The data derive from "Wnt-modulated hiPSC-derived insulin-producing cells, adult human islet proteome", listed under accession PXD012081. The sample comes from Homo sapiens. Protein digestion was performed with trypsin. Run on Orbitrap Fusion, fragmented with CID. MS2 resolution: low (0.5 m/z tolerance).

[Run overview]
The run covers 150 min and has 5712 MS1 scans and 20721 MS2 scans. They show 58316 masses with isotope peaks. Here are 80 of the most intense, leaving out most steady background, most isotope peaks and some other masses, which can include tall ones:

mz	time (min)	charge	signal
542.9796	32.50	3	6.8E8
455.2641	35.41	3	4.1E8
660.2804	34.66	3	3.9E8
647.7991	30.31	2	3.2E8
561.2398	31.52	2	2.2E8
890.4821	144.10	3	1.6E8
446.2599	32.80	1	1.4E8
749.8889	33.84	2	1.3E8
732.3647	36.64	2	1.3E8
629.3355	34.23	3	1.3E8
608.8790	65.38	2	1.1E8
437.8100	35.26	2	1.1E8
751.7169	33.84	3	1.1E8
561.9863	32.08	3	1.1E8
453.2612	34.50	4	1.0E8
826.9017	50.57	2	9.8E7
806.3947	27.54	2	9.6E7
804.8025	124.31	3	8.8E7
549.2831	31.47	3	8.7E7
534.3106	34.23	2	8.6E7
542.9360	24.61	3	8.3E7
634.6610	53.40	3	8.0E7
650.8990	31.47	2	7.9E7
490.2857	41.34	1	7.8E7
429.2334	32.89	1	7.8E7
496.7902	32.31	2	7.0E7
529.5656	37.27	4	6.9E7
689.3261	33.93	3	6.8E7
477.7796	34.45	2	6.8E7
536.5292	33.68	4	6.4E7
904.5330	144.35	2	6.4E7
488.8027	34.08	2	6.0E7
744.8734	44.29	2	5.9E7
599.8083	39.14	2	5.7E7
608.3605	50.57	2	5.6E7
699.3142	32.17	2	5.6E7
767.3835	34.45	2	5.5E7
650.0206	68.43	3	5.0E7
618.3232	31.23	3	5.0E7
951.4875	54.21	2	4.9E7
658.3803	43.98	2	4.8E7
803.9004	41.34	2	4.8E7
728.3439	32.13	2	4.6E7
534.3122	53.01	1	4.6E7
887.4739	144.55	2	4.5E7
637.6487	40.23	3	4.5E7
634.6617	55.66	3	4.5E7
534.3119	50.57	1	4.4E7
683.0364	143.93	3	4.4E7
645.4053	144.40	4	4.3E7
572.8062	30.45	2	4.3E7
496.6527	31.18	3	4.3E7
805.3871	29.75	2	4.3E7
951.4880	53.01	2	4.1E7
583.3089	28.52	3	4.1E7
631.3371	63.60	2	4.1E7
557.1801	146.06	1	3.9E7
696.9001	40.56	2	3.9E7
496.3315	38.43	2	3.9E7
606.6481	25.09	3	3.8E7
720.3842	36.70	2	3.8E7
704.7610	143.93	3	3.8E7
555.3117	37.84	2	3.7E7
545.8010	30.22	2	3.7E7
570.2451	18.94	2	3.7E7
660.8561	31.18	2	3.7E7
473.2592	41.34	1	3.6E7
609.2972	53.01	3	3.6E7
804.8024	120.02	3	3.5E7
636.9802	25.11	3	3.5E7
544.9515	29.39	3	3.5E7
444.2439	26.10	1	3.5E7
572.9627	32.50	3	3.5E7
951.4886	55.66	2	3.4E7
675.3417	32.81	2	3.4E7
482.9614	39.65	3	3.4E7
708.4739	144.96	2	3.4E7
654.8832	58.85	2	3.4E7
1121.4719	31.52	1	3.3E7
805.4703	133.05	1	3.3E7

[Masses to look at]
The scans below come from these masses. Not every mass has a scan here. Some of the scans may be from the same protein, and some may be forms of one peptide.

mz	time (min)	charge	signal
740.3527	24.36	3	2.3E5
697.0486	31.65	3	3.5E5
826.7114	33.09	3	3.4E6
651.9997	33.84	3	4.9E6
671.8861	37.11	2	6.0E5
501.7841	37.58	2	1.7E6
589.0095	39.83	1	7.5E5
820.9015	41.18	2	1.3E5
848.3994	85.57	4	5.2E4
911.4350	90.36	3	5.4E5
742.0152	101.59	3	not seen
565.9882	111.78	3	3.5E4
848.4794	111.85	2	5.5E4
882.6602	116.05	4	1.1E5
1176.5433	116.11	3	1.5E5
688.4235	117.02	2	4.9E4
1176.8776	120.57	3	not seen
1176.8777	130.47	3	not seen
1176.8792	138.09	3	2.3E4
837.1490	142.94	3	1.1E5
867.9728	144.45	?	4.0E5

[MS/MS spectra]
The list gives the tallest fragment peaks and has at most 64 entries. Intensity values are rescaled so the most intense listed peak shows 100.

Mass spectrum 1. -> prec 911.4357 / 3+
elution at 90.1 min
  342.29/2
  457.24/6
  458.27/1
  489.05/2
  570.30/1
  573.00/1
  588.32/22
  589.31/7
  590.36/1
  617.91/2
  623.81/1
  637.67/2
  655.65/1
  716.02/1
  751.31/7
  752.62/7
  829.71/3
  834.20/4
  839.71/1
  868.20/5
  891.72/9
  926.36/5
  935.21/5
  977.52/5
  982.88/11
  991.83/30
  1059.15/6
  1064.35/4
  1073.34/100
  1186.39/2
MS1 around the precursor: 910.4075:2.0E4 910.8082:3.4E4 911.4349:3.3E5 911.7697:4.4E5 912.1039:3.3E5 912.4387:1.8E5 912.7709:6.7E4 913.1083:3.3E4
Best match: [TMT6plex]-QVRPEHPAETEYDSLYPEDDL (0.99)
Peaks accounted for: 588.32 is y5, 751.31 is y6, 457.24 is b2, 489.05 is b6²⁺, 637.67 is b9²⁺, 752.62 is b11²⁺, 834.20 is b12²⁺, 891.72 is b13²⁺, 935.21 is b14²⁺, 991.83 is b15²⁺, 1073.34 is b16²⁺, 829.71 is b19³⁺, 982.88 is b15-H2O²⁺ or b15-NH3²⁺, 458.27 is b2 isotope, 589.31 is y5 isotope

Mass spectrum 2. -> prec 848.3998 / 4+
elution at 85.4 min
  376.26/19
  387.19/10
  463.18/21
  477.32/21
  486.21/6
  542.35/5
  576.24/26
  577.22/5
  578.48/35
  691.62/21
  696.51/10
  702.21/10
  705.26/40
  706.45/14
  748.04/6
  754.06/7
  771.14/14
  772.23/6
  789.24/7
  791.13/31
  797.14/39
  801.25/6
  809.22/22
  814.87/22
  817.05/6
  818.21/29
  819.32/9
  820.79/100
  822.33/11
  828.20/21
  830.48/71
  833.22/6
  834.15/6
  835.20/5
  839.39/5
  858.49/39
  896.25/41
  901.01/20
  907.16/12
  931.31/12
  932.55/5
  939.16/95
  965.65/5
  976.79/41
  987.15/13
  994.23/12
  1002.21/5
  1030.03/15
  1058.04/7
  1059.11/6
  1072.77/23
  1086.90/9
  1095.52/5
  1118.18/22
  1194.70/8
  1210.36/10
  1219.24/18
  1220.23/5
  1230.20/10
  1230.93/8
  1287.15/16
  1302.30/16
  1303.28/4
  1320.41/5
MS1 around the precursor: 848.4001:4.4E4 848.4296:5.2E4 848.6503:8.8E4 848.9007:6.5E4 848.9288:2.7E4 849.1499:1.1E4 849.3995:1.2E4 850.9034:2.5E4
Best match: [TMT6plex]-SHAELEGN[Deamidated]GEHPEAPGSGEGSEALLEIC[Carbamidomethyl]QR (0.85)
Peaks accounted for: 463.18 is y3, 576.24 is y4, 705.26 is y5, 818.21 is y6, 931.31 is y7, 477.32 is b7²⁺, 696.51 is b11²⁺, 809.22 is b13²⁺, 965.65 is b17²⁺, 994.23 is b18²⁺, 1086.90 is b20²⁺, 797.14 is b22³⁺, 1230.93 is b23²⁺, 820.79 is b23³⁺, 1287.15 is b24²⁺, 858.49 is b24³⁺, 939.16 is b26³⁺, 976.79 is b27³⁺, 1072.77 is b29³⁺, 801.25 is y6-NH3, 896.25 is b25³⁺ or b6, 577.22 is y4 isotope, 706.45 is y5 isotope, 819.32 is y6 isotope

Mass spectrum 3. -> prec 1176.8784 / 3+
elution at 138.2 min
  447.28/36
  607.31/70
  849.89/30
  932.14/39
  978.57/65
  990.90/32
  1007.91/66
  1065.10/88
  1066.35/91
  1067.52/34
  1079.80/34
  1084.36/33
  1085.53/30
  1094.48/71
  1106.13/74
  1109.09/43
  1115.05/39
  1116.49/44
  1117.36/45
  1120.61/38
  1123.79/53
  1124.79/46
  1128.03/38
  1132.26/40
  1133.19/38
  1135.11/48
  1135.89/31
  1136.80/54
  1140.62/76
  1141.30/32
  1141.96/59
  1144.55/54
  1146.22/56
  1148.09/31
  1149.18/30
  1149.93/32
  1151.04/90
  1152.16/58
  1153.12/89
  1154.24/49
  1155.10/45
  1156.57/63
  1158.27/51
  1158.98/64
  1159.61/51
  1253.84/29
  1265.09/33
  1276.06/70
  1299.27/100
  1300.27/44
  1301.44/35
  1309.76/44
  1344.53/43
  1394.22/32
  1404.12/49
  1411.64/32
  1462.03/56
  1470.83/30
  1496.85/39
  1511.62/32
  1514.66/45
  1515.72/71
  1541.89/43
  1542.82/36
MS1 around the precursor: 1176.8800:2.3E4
Best match: [TMT6plex]-EGTQASEGYFSQSQEEEFAQSEELC[Carbamidomethyl]AK[TMT6plex] with an M+1 precursor (0.50)
Peaks accounted for: 447.28 is y2, 607.31 is y3, 1065.10 is y7, 1411.64 is y10, 1115.05 is y17²⁺, 932.14 is b7, 1299.27 is b10, 1132.26 is b18²⁺, 1300.27 is b10 isotope

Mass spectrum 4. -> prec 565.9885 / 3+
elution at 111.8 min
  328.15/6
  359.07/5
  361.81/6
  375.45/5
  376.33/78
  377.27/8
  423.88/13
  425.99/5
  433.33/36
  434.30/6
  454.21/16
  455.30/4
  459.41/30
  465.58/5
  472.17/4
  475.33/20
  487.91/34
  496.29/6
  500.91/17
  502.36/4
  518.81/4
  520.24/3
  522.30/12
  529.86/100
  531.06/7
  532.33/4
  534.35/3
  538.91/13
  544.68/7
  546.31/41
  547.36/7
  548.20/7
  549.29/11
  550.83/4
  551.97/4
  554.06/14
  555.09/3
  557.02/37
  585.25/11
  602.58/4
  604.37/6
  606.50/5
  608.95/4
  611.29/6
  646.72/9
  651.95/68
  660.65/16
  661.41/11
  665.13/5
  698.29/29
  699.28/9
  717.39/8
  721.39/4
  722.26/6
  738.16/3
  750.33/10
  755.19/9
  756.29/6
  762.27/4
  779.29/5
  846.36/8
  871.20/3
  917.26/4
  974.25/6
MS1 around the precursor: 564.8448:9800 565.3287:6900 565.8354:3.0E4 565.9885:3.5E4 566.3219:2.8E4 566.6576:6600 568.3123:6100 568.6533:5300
Best match: [TMT6plex]-NLFIEAGC[Carbamidomethyl]SVK[TMT6plex] (0.99)
Peaks accounted for: 376.33 is y1, 475.33 is y2, 722.26 is y4, 779.29 is y5, 604.37 is b3, 717.39 is b4, 846.36 is b5, 423.88 is b5²⁺, 459.41 is b6²⁺, 487.91 is b7²⁺, 660.65 is b10²⁺, 651.95 is b10-H2O²⁺, 377.27 is y1 isotope

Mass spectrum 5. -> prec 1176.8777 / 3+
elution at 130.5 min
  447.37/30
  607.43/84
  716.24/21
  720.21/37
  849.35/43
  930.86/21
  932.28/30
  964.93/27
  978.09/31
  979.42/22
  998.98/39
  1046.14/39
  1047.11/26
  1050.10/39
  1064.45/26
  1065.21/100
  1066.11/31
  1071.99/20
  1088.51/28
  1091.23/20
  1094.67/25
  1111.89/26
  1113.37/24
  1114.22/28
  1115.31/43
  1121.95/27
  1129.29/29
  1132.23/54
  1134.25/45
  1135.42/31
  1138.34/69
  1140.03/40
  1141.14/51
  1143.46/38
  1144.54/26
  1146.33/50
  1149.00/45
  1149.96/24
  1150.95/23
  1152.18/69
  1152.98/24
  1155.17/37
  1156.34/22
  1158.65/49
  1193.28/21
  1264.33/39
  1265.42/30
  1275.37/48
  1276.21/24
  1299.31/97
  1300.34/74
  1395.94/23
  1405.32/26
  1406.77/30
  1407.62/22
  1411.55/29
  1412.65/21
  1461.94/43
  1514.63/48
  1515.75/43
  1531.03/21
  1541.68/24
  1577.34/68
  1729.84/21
Best match: [TMT6plex]-EGTQASEGYFSQSQEEEFAQSEELC[Carbamidomethyl]AK[TMT6plex] with an M+1 precursor (0.35) or [TMT6plex]-EGTQASEGYFSQSQ[Deamidated]EEEFAQSEELC[Carbamidomethyl]AK[TMT6plex] (0.20) or [TMT6plex]-EGTQASEGYFSQ[Deamidated]SQEEEFAQSEELC[Carbamidomethyl]AK[TMT6plex] (0.15) or [TMT6plex]-EGTQASEGYFSQSQEEEFAQ[Deamidated]SEELC[Carbamidomethyl]AK[TMT6plex] (0.15)
Peaks accounted for (first sequence): 720.21 is y4, 849.35 is y5, 978.09 is y6, 1065.21 is y7, 1193.28 is y8, 1264.33 is y9, 1411.55 is y10, 1071.99 is y16²⁺, 1115.31 is y17²⁺, 1406.77 is y22²⁺, 716.24 is b5, 932.28 is b7, 1152.18 is b9, 1299.31 is b10, 1514.63 is b12, 1132.23 is b18²⁺, 1275.37 is b21²⁺, 1134.25 is b9-H2O, 1066.11 is y7 isotope, 1135.42 is b9-H2O isotope, 1265.42 is y9 isotope, 1300.34 is b10 isotope, 1412.65 is y10 isotope, 1515.75 is b12 isotope

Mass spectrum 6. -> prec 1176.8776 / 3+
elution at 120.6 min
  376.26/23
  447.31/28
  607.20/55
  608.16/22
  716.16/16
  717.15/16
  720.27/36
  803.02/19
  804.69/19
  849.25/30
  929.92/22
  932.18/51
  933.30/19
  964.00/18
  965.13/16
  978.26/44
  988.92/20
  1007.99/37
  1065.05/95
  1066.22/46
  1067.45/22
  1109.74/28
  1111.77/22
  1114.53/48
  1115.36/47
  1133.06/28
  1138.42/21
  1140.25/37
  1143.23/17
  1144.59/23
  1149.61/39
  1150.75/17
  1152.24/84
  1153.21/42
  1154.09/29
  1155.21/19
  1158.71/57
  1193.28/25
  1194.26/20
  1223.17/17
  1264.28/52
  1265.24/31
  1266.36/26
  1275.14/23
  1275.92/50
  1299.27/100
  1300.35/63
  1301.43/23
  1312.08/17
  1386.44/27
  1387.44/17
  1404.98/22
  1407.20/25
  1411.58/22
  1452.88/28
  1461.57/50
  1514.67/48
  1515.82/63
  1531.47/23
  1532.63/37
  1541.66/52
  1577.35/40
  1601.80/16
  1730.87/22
Best match: [TMT6plex]-EGTQASEGYFSQSQ[Deamidated]EEEFAQSEELC[Carbamidomethyl]AK[TMT6plex] (0.45) or [TMT6plex]-EGTQASEGYFSQ[Deamidated]SQEEEFAQSEELC[Carbamidomethyl]AK[TMT6plex] (0.20) or [TMT6plex]-EGTQ[Deamidated]ASEGYFSQSQEEEFAQSEELC[Carbamidomethyl]AK[TMT6plex] (0.20)
Peaks accounted for (first sequence): 376.26 is y1, 447.31 is y2, 607.20 is y3, 720.27 is y4, 849.25 is y5, 978.26 is y6, 1065.05 is y7, 1193.28 is y8, 1264.28 is y9, 1411.58 is y10, 964.00 is y14²⁺, 1007.99 is y15²⁺, 1407.20 is y22²⁺, 716.16 is b5, 803.02 is b6, 932.18 is b7, 1152.24 is b9, 1386.44 is b11, 1514.67 is b12, 1133.06 is b18²⁺, 1275.92 is b21²⁺, 1404.98 is b23²⁺, 1461.57 is b24²⁺, 1541.66 is b25²⁺, 1577.35 is b26²⁺, 1532.63 is b25-H2O²⁺, 1299.27 is b10 or y20²⁺, 608.16 is y3 isotope, 933.30 is b7 isotope, 1066.22 is y7 isotope, 1153.21 is b9 isotope, 1194.26 is y8 isotope, 1265.24 is y9 isotope, 1387.44 is b11 isotope

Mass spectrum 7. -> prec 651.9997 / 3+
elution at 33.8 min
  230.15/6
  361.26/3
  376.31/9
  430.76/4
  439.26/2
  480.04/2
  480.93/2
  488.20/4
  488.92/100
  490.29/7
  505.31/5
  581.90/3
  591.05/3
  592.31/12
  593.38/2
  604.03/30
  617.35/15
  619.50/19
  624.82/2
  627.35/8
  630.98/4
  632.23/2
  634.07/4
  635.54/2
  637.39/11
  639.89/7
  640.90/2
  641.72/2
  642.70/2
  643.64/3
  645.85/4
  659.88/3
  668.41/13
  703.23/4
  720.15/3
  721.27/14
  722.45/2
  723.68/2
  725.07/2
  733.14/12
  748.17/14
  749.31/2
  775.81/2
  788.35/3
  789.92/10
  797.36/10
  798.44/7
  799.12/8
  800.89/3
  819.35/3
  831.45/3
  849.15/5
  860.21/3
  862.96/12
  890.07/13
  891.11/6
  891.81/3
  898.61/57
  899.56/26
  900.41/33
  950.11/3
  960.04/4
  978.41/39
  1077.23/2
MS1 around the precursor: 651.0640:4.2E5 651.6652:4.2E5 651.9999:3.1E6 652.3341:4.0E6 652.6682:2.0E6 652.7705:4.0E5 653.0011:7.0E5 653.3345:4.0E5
Best match: [TMT6plex]-MEEETEVRESEK[TMT6plex] (0.99)
Peaks accounted for: 376.31 is y1, 505.31 is y2, 592.31 is y3, 721.27 is y4, 488.92 is y6²⁺, 604.03 is y8²⁺, 668.41 is y9²⁺, 733.14 is y10²⁺, 797.36 is y11²⁺, 490.29 is b2, 619.50 is b3, 748.17 is b4, 978.41 is b6, 617.35 is b8²⁺, 789.92 is b11²⁺, 831.45 is b5-H2O, 593.38 is y3 isotope, 722.45 is y4 isotope, 749.31 is b4 isotope

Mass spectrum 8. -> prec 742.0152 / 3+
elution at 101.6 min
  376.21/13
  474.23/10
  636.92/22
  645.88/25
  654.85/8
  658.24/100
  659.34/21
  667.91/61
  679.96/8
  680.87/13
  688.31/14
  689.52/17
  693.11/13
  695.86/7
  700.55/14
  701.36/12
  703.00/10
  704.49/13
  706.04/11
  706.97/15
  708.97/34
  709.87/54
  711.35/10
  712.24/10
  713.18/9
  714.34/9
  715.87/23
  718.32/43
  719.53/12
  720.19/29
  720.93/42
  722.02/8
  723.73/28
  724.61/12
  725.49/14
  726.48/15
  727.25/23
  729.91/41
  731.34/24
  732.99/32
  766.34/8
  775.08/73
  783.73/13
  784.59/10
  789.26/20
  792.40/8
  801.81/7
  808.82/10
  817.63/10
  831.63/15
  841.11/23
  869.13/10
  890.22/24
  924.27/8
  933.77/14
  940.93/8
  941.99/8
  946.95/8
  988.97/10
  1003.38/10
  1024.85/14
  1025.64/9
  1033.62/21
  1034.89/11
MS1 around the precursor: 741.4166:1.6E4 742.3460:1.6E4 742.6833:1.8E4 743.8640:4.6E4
Best match: [TMT6plex]-VGYYETDNYTMPSPAMR (0.90)
Peaks accounted for: 474.23 is y4, 658.24 is y6, 789.26 is y7, 890.22 is y8, 712.24 is b4, 667.91 is b9²⁺, 718.32 is b10²⁺, 783.73 is b11²⁺, 659.34 is y6 isotope

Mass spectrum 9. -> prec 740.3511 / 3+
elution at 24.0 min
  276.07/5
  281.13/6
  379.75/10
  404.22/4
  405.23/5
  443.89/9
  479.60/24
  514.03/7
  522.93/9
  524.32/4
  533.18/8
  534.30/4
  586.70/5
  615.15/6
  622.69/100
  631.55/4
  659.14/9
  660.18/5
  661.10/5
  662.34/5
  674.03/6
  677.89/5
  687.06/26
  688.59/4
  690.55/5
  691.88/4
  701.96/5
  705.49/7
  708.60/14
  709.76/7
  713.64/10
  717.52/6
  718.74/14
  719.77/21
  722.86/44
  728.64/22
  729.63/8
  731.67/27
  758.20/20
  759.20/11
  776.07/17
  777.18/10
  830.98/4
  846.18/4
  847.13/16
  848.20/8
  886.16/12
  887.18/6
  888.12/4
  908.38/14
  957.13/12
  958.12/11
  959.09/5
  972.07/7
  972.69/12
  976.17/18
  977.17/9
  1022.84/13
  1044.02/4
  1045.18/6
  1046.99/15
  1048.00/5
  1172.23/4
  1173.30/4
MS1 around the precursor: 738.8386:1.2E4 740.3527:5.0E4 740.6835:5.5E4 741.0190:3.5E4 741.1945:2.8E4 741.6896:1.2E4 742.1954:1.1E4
Best match: [TMT6plex]-DAQDVQASQAEADQQ[Deamidated]QTR (0.65) or [TMT6plex]-DAQDVQASQAEADQQQ[Deamidated]TR (0.20) or [TMT6plex]-DAQDVQASQAEADQ[Deamidated]QQTR (0.10)
Peaks accounted for (first sequence): 661.10 is y5, 776.07 is y6, 847.13 is y7, 976.17 is y8, 631.55 is y11²⁺, 731.67 is y13²⁺, 659.14 is b4, 758.20 is b5, 886.16 is b6, 957.13 is b7, 1172.23 is b9, 586.70 is b9²⁺, 687.06 is b11²⁺, 908.38 is b15²⁺, 972.69 is b16²⁺, 1022.84 is b17²⁺, 622.69 is b10²⁺ or y11-H2O²⁺, 660.18 is b4 isotope, 759.20 is b5 isotope, 777.18 is y6 isotope, 848.20 is y7 isotope, 887.18 is b6 isotope, 977.17 is y8 isotope

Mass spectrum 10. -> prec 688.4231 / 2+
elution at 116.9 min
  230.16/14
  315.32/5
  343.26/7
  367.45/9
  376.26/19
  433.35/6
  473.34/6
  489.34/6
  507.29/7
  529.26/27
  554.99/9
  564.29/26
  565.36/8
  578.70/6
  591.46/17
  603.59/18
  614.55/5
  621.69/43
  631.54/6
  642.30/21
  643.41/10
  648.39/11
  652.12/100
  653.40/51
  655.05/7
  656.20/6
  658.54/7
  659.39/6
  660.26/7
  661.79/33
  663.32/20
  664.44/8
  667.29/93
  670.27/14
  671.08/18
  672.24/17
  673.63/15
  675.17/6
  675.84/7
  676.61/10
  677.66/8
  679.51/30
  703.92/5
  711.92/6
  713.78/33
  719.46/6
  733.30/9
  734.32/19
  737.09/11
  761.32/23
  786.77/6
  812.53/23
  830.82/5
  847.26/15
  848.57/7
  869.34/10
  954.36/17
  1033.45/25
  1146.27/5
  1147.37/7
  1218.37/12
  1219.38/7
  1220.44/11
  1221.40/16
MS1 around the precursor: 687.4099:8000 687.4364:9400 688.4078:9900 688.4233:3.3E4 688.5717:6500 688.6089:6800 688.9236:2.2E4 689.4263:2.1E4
Best match: [TMT6plex]-LGELAVGMK[TMT6plex] (0.99)
Peaks accounted for: 376.26 is y1, 507.29 is y2, 564.29 is y3, 663.32 is y4, 734.32 is y5, 847.26 is y6, 1033.45 is y8, 343.26 is b1, 529.26 is b3, 642.30 is b4, 812.53 is b6, 869.34 is b7, 315.32 is a1, 679.51 is parent-H2O²⁺, 565.36 is y3 isotope, 643.41 is b4 isotope, 664.44 is y4 isotope

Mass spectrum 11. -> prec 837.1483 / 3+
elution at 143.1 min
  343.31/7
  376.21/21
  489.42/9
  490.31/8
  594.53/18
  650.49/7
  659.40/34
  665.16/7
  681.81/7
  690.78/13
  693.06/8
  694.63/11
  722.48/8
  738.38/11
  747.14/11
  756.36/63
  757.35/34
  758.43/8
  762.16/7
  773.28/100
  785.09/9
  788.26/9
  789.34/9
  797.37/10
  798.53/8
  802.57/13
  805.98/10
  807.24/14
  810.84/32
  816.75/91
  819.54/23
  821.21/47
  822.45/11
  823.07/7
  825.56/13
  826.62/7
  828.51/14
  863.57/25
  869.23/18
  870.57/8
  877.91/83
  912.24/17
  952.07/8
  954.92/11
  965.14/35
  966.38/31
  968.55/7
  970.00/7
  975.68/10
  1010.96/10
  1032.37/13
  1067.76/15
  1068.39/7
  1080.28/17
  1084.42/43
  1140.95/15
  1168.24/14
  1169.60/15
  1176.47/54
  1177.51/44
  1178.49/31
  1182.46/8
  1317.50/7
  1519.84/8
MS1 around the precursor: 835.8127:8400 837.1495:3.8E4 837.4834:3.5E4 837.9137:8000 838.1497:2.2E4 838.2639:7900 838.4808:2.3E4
Best match: [TMT6plex]-ITENYDC[Carbamidomethyl]GTK[TMT6plex]LPGLLK[TMT6plex] (0.99)
Peaks accounted for: 376.21 is y1, 489.42 is y2, 659.40 is y4, 756.36 is y5, 693.06 is y9²⁺, 773.28 is y10²⁺, 912.24 is y12²⁺, 1084.42 is y15²⁺, 343.31 is b1, 965.14 is b6, 1182.46 is b8, 821.21 is b10²⁺, 877.91 is b11²⁺, 954.92 is b13²⁺, 1010.96 is b14²⁺, 1067.76 is b15²⁺, 738.38 is y5-H2O, 757.35 is y5 isotope

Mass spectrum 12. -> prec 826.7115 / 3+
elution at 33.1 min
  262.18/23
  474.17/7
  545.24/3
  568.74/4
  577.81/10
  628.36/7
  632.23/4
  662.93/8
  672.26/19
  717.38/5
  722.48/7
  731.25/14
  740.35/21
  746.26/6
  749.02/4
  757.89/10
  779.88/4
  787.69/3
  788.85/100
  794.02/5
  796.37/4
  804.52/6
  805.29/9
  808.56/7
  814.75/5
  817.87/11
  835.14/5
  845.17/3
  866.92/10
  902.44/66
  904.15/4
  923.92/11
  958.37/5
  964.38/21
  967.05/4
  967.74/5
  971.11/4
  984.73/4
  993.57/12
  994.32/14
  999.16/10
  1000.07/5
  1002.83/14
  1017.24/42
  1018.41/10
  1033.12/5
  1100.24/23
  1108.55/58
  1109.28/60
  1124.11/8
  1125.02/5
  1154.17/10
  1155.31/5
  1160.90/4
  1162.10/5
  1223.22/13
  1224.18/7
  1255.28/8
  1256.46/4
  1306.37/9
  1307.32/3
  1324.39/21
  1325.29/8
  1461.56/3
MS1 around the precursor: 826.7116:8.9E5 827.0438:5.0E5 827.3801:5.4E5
Best match: [TMT6plex]-GQAGEYEC[Carbamidomethyl]VTHN[Deamidated]GVNSAPDSR (0.99)
Peaks accounted for: 262.18 is y2, 474.17 is y4, 545.24 is y5, 632.23 is y6, 746.26 is y7, 845.17 is y8, 902.44 is y9, 1017.24 is y10, 1154.17 is y11, 577.81 is y11²⁺, 1255.28 is y12, 628.36 is y12²⁺, 757.89 is y14²⁺, 672.26 is b5, 835.14 is b6, 964.38 is b7, 1124.11 is b8, 1223.22 is b9, 1324.39 is b10, 662.93 is b10²⁺, 1461.56 is b11, 788.85 is b12²⁺, 866.92 is b14²⁺, 923.92 is b15²⁺, 1002.83 is b17²⁺, 1109.28 is b19²⁺, 568.74 is y11-H2O²⁺, 1306.37 is b10-H2O, 779.88 is b12-H2O²⁺, 958.37 is b16-H2O²⁺, 731.25 is b11²⁺ or y20³⁺, 994.32 is b17-NH3²⁺ or b17-H2O²⁺, 1100.24 is b19-H2O²⁺ or b19-NH3²⁺, 1018.41 is y10 isotope, 1125.02 is b8 isotope, 1155.31 is y11 isotope, 1224.18 is b9 isotope, 1256.46 is y12 isotope, 1307.32 is b10-H2O isotope, 1325.29 is b10 isotope

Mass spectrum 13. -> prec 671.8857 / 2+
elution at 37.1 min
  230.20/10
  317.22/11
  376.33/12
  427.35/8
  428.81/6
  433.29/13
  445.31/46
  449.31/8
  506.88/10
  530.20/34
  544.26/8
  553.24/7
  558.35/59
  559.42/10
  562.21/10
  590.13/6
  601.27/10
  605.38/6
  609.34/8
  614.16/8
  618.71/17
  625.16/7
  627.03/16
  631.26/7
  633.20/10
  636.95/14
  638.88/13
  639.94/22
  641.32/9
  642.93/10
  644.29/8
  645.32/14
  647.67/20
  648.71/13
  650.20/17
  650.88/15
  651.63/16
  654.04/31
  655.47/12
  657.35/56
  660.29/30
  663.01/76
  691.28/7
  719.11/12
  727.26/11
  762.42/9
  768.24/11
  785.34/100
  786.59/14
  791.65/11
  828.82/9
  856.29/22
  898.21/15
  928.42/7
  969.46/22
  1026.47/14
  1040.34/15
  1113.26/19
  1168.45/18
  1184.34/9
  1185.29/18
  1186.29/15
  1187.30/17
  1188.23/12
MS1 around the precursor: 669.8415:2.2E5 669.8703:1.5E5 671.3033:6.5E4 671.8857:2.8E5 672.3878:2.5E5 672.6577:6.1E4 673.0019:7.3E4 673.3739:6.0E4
Best match: [TMT6plex]-SQLPSGGLAQR (0.99)
Peaks accounted for: 544.26 is y5, 601.27 is y6, 785.34 is y8, 898.21 is y9, 1026.47 is y10, 317.22 is b1, 445.31 is b2, 558.35 is b3, 655.47 is b4, 856.29 is b7, 969.46 is b8, 1040.34 is b9, 1168.45 is b10, 768.24 is y8-NH3, 427.35 is b2-H2O, 530.20 is a3, 663.01 is parent-H2O²⁺, 559.42 is b3 isotope

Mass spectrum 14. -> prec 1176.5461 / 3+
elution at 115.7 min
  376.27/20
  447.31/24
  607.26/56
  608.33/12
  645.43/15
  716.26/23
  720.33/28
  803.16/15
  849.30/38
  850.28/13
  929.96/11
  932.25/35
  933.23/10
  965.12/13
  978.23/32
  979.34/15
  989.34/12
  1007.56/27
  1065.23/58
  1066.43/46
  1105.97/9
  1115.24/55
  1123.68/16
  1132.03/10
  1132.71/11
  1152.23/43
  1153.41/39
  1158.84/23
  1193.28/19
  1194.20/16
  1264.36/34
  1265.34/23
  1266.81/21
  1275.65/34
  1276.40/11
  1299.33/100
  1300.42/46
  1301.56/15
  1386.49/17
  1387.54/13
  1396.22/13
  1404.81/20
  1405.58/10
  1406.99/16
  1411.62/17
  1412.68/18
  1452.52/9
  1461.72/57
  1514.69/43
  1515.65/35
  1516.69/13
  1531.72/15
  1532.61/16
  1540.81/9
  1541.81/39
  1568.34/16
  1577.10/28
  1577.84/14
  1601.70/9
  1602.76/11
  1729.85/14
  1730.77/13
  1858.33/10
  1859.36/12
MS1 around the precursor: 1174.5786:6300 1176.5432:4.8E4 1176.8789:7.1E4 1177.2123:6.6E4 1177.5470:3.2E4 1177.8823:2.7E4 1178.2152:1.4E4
Best match: [TMT6plex]-EGTQASEGYFSQSQEEEFAQSEELC[Carbamidomethyl]AK[TMT6plex] (0.99)
Peaks accounted for: 376.27 is y1, 447.31 is y2, 607.26 is y3, 720.33 is y4, 849.30 is y5, 978.23 is y6, 1065.23 is y7, 1193.28 is y8, 1264.36 is y9, 1411.62 is y10, 1007.56 is y15²⁺, 1115.24 is y17²⁺, 1406.99 is y22²⁺, 716.26 is b5, 803.16 is b6, 932.25 is b7, 989.34 is b8, 1152.23 is b9, 1299.33 is b10, 1386.49 is b11, 1514.69 is b12, 1601.70 is b13, 929.96 is b15²⁺, 1132.71 is b18²⁺, 1275.65 is b21²⁺, 1404.81 is b23²⁺, 1105.97 is y17-H2O²⁺, 1158.84 is b19-H2O²⁺, 1540.81 is y11 or b25²⁺, 608.33 is y3 isotope, 850.28 is y5 isotope, 933.23 is b7 isotope, 979.34 is y6 isotope, 1153.41 is b9 isotope, 1194.20 is y8 isotope, 1265.34 is y9 isotope, 1300.42 is b10 isotope, 1387.54 is b11 isotope, 1412.68 is y10 isotope, 1515.65 is b12 isotope, 1602.76 is b13 isotope

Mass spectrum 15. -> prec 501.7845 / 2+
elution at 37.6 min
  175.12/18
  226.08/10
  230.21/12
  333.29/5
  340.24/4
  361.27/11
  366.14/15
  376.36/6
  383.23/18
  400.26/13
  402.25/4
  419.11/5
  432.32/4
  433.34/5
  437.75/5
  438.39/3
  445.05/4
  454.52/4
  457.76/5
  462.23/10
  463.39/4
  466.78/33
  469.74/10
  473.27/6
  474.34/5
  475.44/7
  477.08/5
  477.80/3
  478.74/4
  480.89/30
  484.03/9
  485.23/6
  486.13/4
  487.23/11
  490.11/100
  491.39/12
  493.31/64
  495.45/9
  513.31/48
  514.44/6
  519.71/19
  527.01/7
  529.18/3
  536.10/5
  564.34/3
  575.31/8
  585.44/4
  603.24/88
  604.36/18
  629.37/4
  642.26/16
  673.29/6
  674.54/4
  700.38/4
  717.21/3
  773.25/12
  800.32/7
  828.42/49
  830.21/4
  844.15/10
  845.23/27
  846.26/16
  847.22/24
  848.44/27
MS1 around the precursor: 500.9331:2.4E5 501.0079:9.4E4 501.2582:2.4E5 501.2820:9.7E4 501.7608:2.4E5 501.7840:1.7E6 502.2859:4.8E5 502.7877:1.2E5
Best match: [TMT6plex]-MEPIGAR (0.70) or [TMT6plex]-MEIPGAR (0.15)
Peaks accounted for (first sequence): 175.12 is y1, 513.31 is y5, 642.26 is y6, 361.27 is b1, 490.11 is b2, 700.38 is b4, 828.42 is b6, 333.29 is a1, 462.23 is a2, 514.44 is y5 isotope

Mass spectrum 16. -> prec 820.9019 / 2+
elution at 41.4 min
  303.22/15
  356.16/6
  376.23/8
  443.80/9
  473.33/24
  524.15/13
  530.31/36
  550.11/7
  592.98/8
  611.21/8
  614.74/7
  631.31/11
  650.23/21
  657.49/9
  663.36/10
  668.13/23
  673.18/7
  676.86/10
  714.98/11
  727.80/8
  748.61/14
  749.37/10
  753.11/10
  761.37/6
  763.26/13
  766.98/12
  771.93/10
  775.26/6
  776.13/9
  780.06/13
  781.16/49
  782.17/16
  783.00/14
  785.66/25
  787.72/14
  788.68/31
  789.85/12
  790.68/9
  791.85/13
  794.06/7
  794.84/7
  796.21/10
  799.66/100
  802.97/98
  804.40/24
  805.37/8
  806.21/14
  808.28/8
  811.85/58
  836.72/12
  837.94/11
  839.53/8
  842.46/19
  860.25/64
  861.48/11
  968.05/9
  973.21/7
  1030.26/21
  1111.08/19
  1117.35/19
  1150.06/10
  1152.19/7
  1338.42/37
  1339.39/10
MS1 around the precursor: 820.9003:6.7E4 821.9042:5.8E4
Best match: none found

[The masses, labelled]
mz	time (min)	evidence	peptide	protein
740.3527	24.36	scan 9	[TMT6plex]-DAQDVQASQAEADQQ[Deamidated]QTR (site uncertain)	RRBP1
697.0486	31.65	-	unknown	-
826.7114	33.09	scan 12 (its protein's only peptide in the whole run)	[TMT6plex]-GQAGEYEC[Carbamidomethyl]VTHN[Deamidated]GVNSAPDSR	IGLON5 (rests on one peptide)
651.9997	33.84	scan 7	[TMT6plex]-MEEETEVRESEK[TMT6plex]	PNN
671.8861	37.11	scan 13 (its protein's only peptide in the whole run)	[TMT6plex]-SQLPSGGLAQR	DISP2 (rests on one peptide)
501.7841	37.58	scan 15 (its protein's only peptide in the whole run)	[TMT6plex]-MEPIGAR (uncertain)	PPP1R3G, if the peptide is right (rests on one peptide)
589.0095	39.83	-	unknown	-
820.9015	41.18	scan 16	unknown	-
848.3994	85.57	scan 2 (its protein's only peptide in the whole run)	[TMT6plex]-SHAELEGN[Deamidated]GEHPEAPGSGEGSEALLEIC[Carbamidomethyl]QR	POLG2 (rests on one peptide)
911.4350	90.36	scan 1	[TMT6plex]-QVRPEHPAETEYDSLYPEDDL	FGG
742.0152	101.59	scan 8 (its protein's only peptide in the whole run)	[TMT6plex]-VGYYETDNYTMPSPAMR	FAAH (rests on one peptide)
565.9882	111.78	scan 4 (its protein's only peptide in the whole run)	[TMT6plex]-NLFIEAGC[Carbamidomethyl]SVK[TMT6plex]	PTBP3 (rests on one peptide)
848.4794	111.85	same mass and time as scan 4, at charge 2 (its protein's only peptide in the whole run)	[TMT6plex]-NLFIEAGC[Carbamidomethyl]SVK[TMT6plex]	PTBP3 (rests on one peptide)
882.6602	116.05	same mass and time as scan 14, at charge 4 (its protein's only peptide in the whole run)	[TMT6plex]-EGTQASEGYFSQSQEEEFAQSEELC[Carbamidomethyl]AK[TMT6plex]	DBN1 (rests on one peptide)
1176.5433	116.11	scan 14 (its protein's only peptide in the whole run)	[TMT6plex]-EGTQASEGYFSQSQEEEFAQSEELC[Carbamidomethyl]AK[TMT6plex]	DBN1 (rests on one peptide)
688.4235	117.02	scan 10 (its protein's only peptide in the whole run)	[TMT6plex]-LGELAVGMK[TMT6plex]	ZBTB16 (rests on one peptide)
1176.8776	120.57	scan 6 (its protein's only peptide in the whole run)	[TMT6plex]-EGTQASEGYFSQSQ[Deamidated]EEEFAQSEELC[Carbamidomethyl]AK[TMT6plex] (site uncertain)	DBN1 (rests on one peptide)
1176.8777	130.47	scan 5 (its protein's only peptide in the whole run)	[TMT6plex]-EGTQASEGYFSQSQEEEFAQSEELC[Carbamidomethyl]AK[TMT6plex] with an M+1 precursor (modification uncertain)	DBN1 (rests on one peptide)
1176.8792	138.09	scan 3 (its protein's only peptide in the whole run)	[TMT6plex]-EGTQASEGYFSQSQEEEFAQSEELC[Carbamidomethyl]AK[TMT6plex] with an M+1 precursor (uncertain)	DBN1, if the peptide is right (rests on one peptide)
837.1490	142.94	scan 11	[TMT6plex]-ITENYDC[Carbamidomethyl]GTK[TMT6plex]LPGLLK[TMT6plex]	ABCF3
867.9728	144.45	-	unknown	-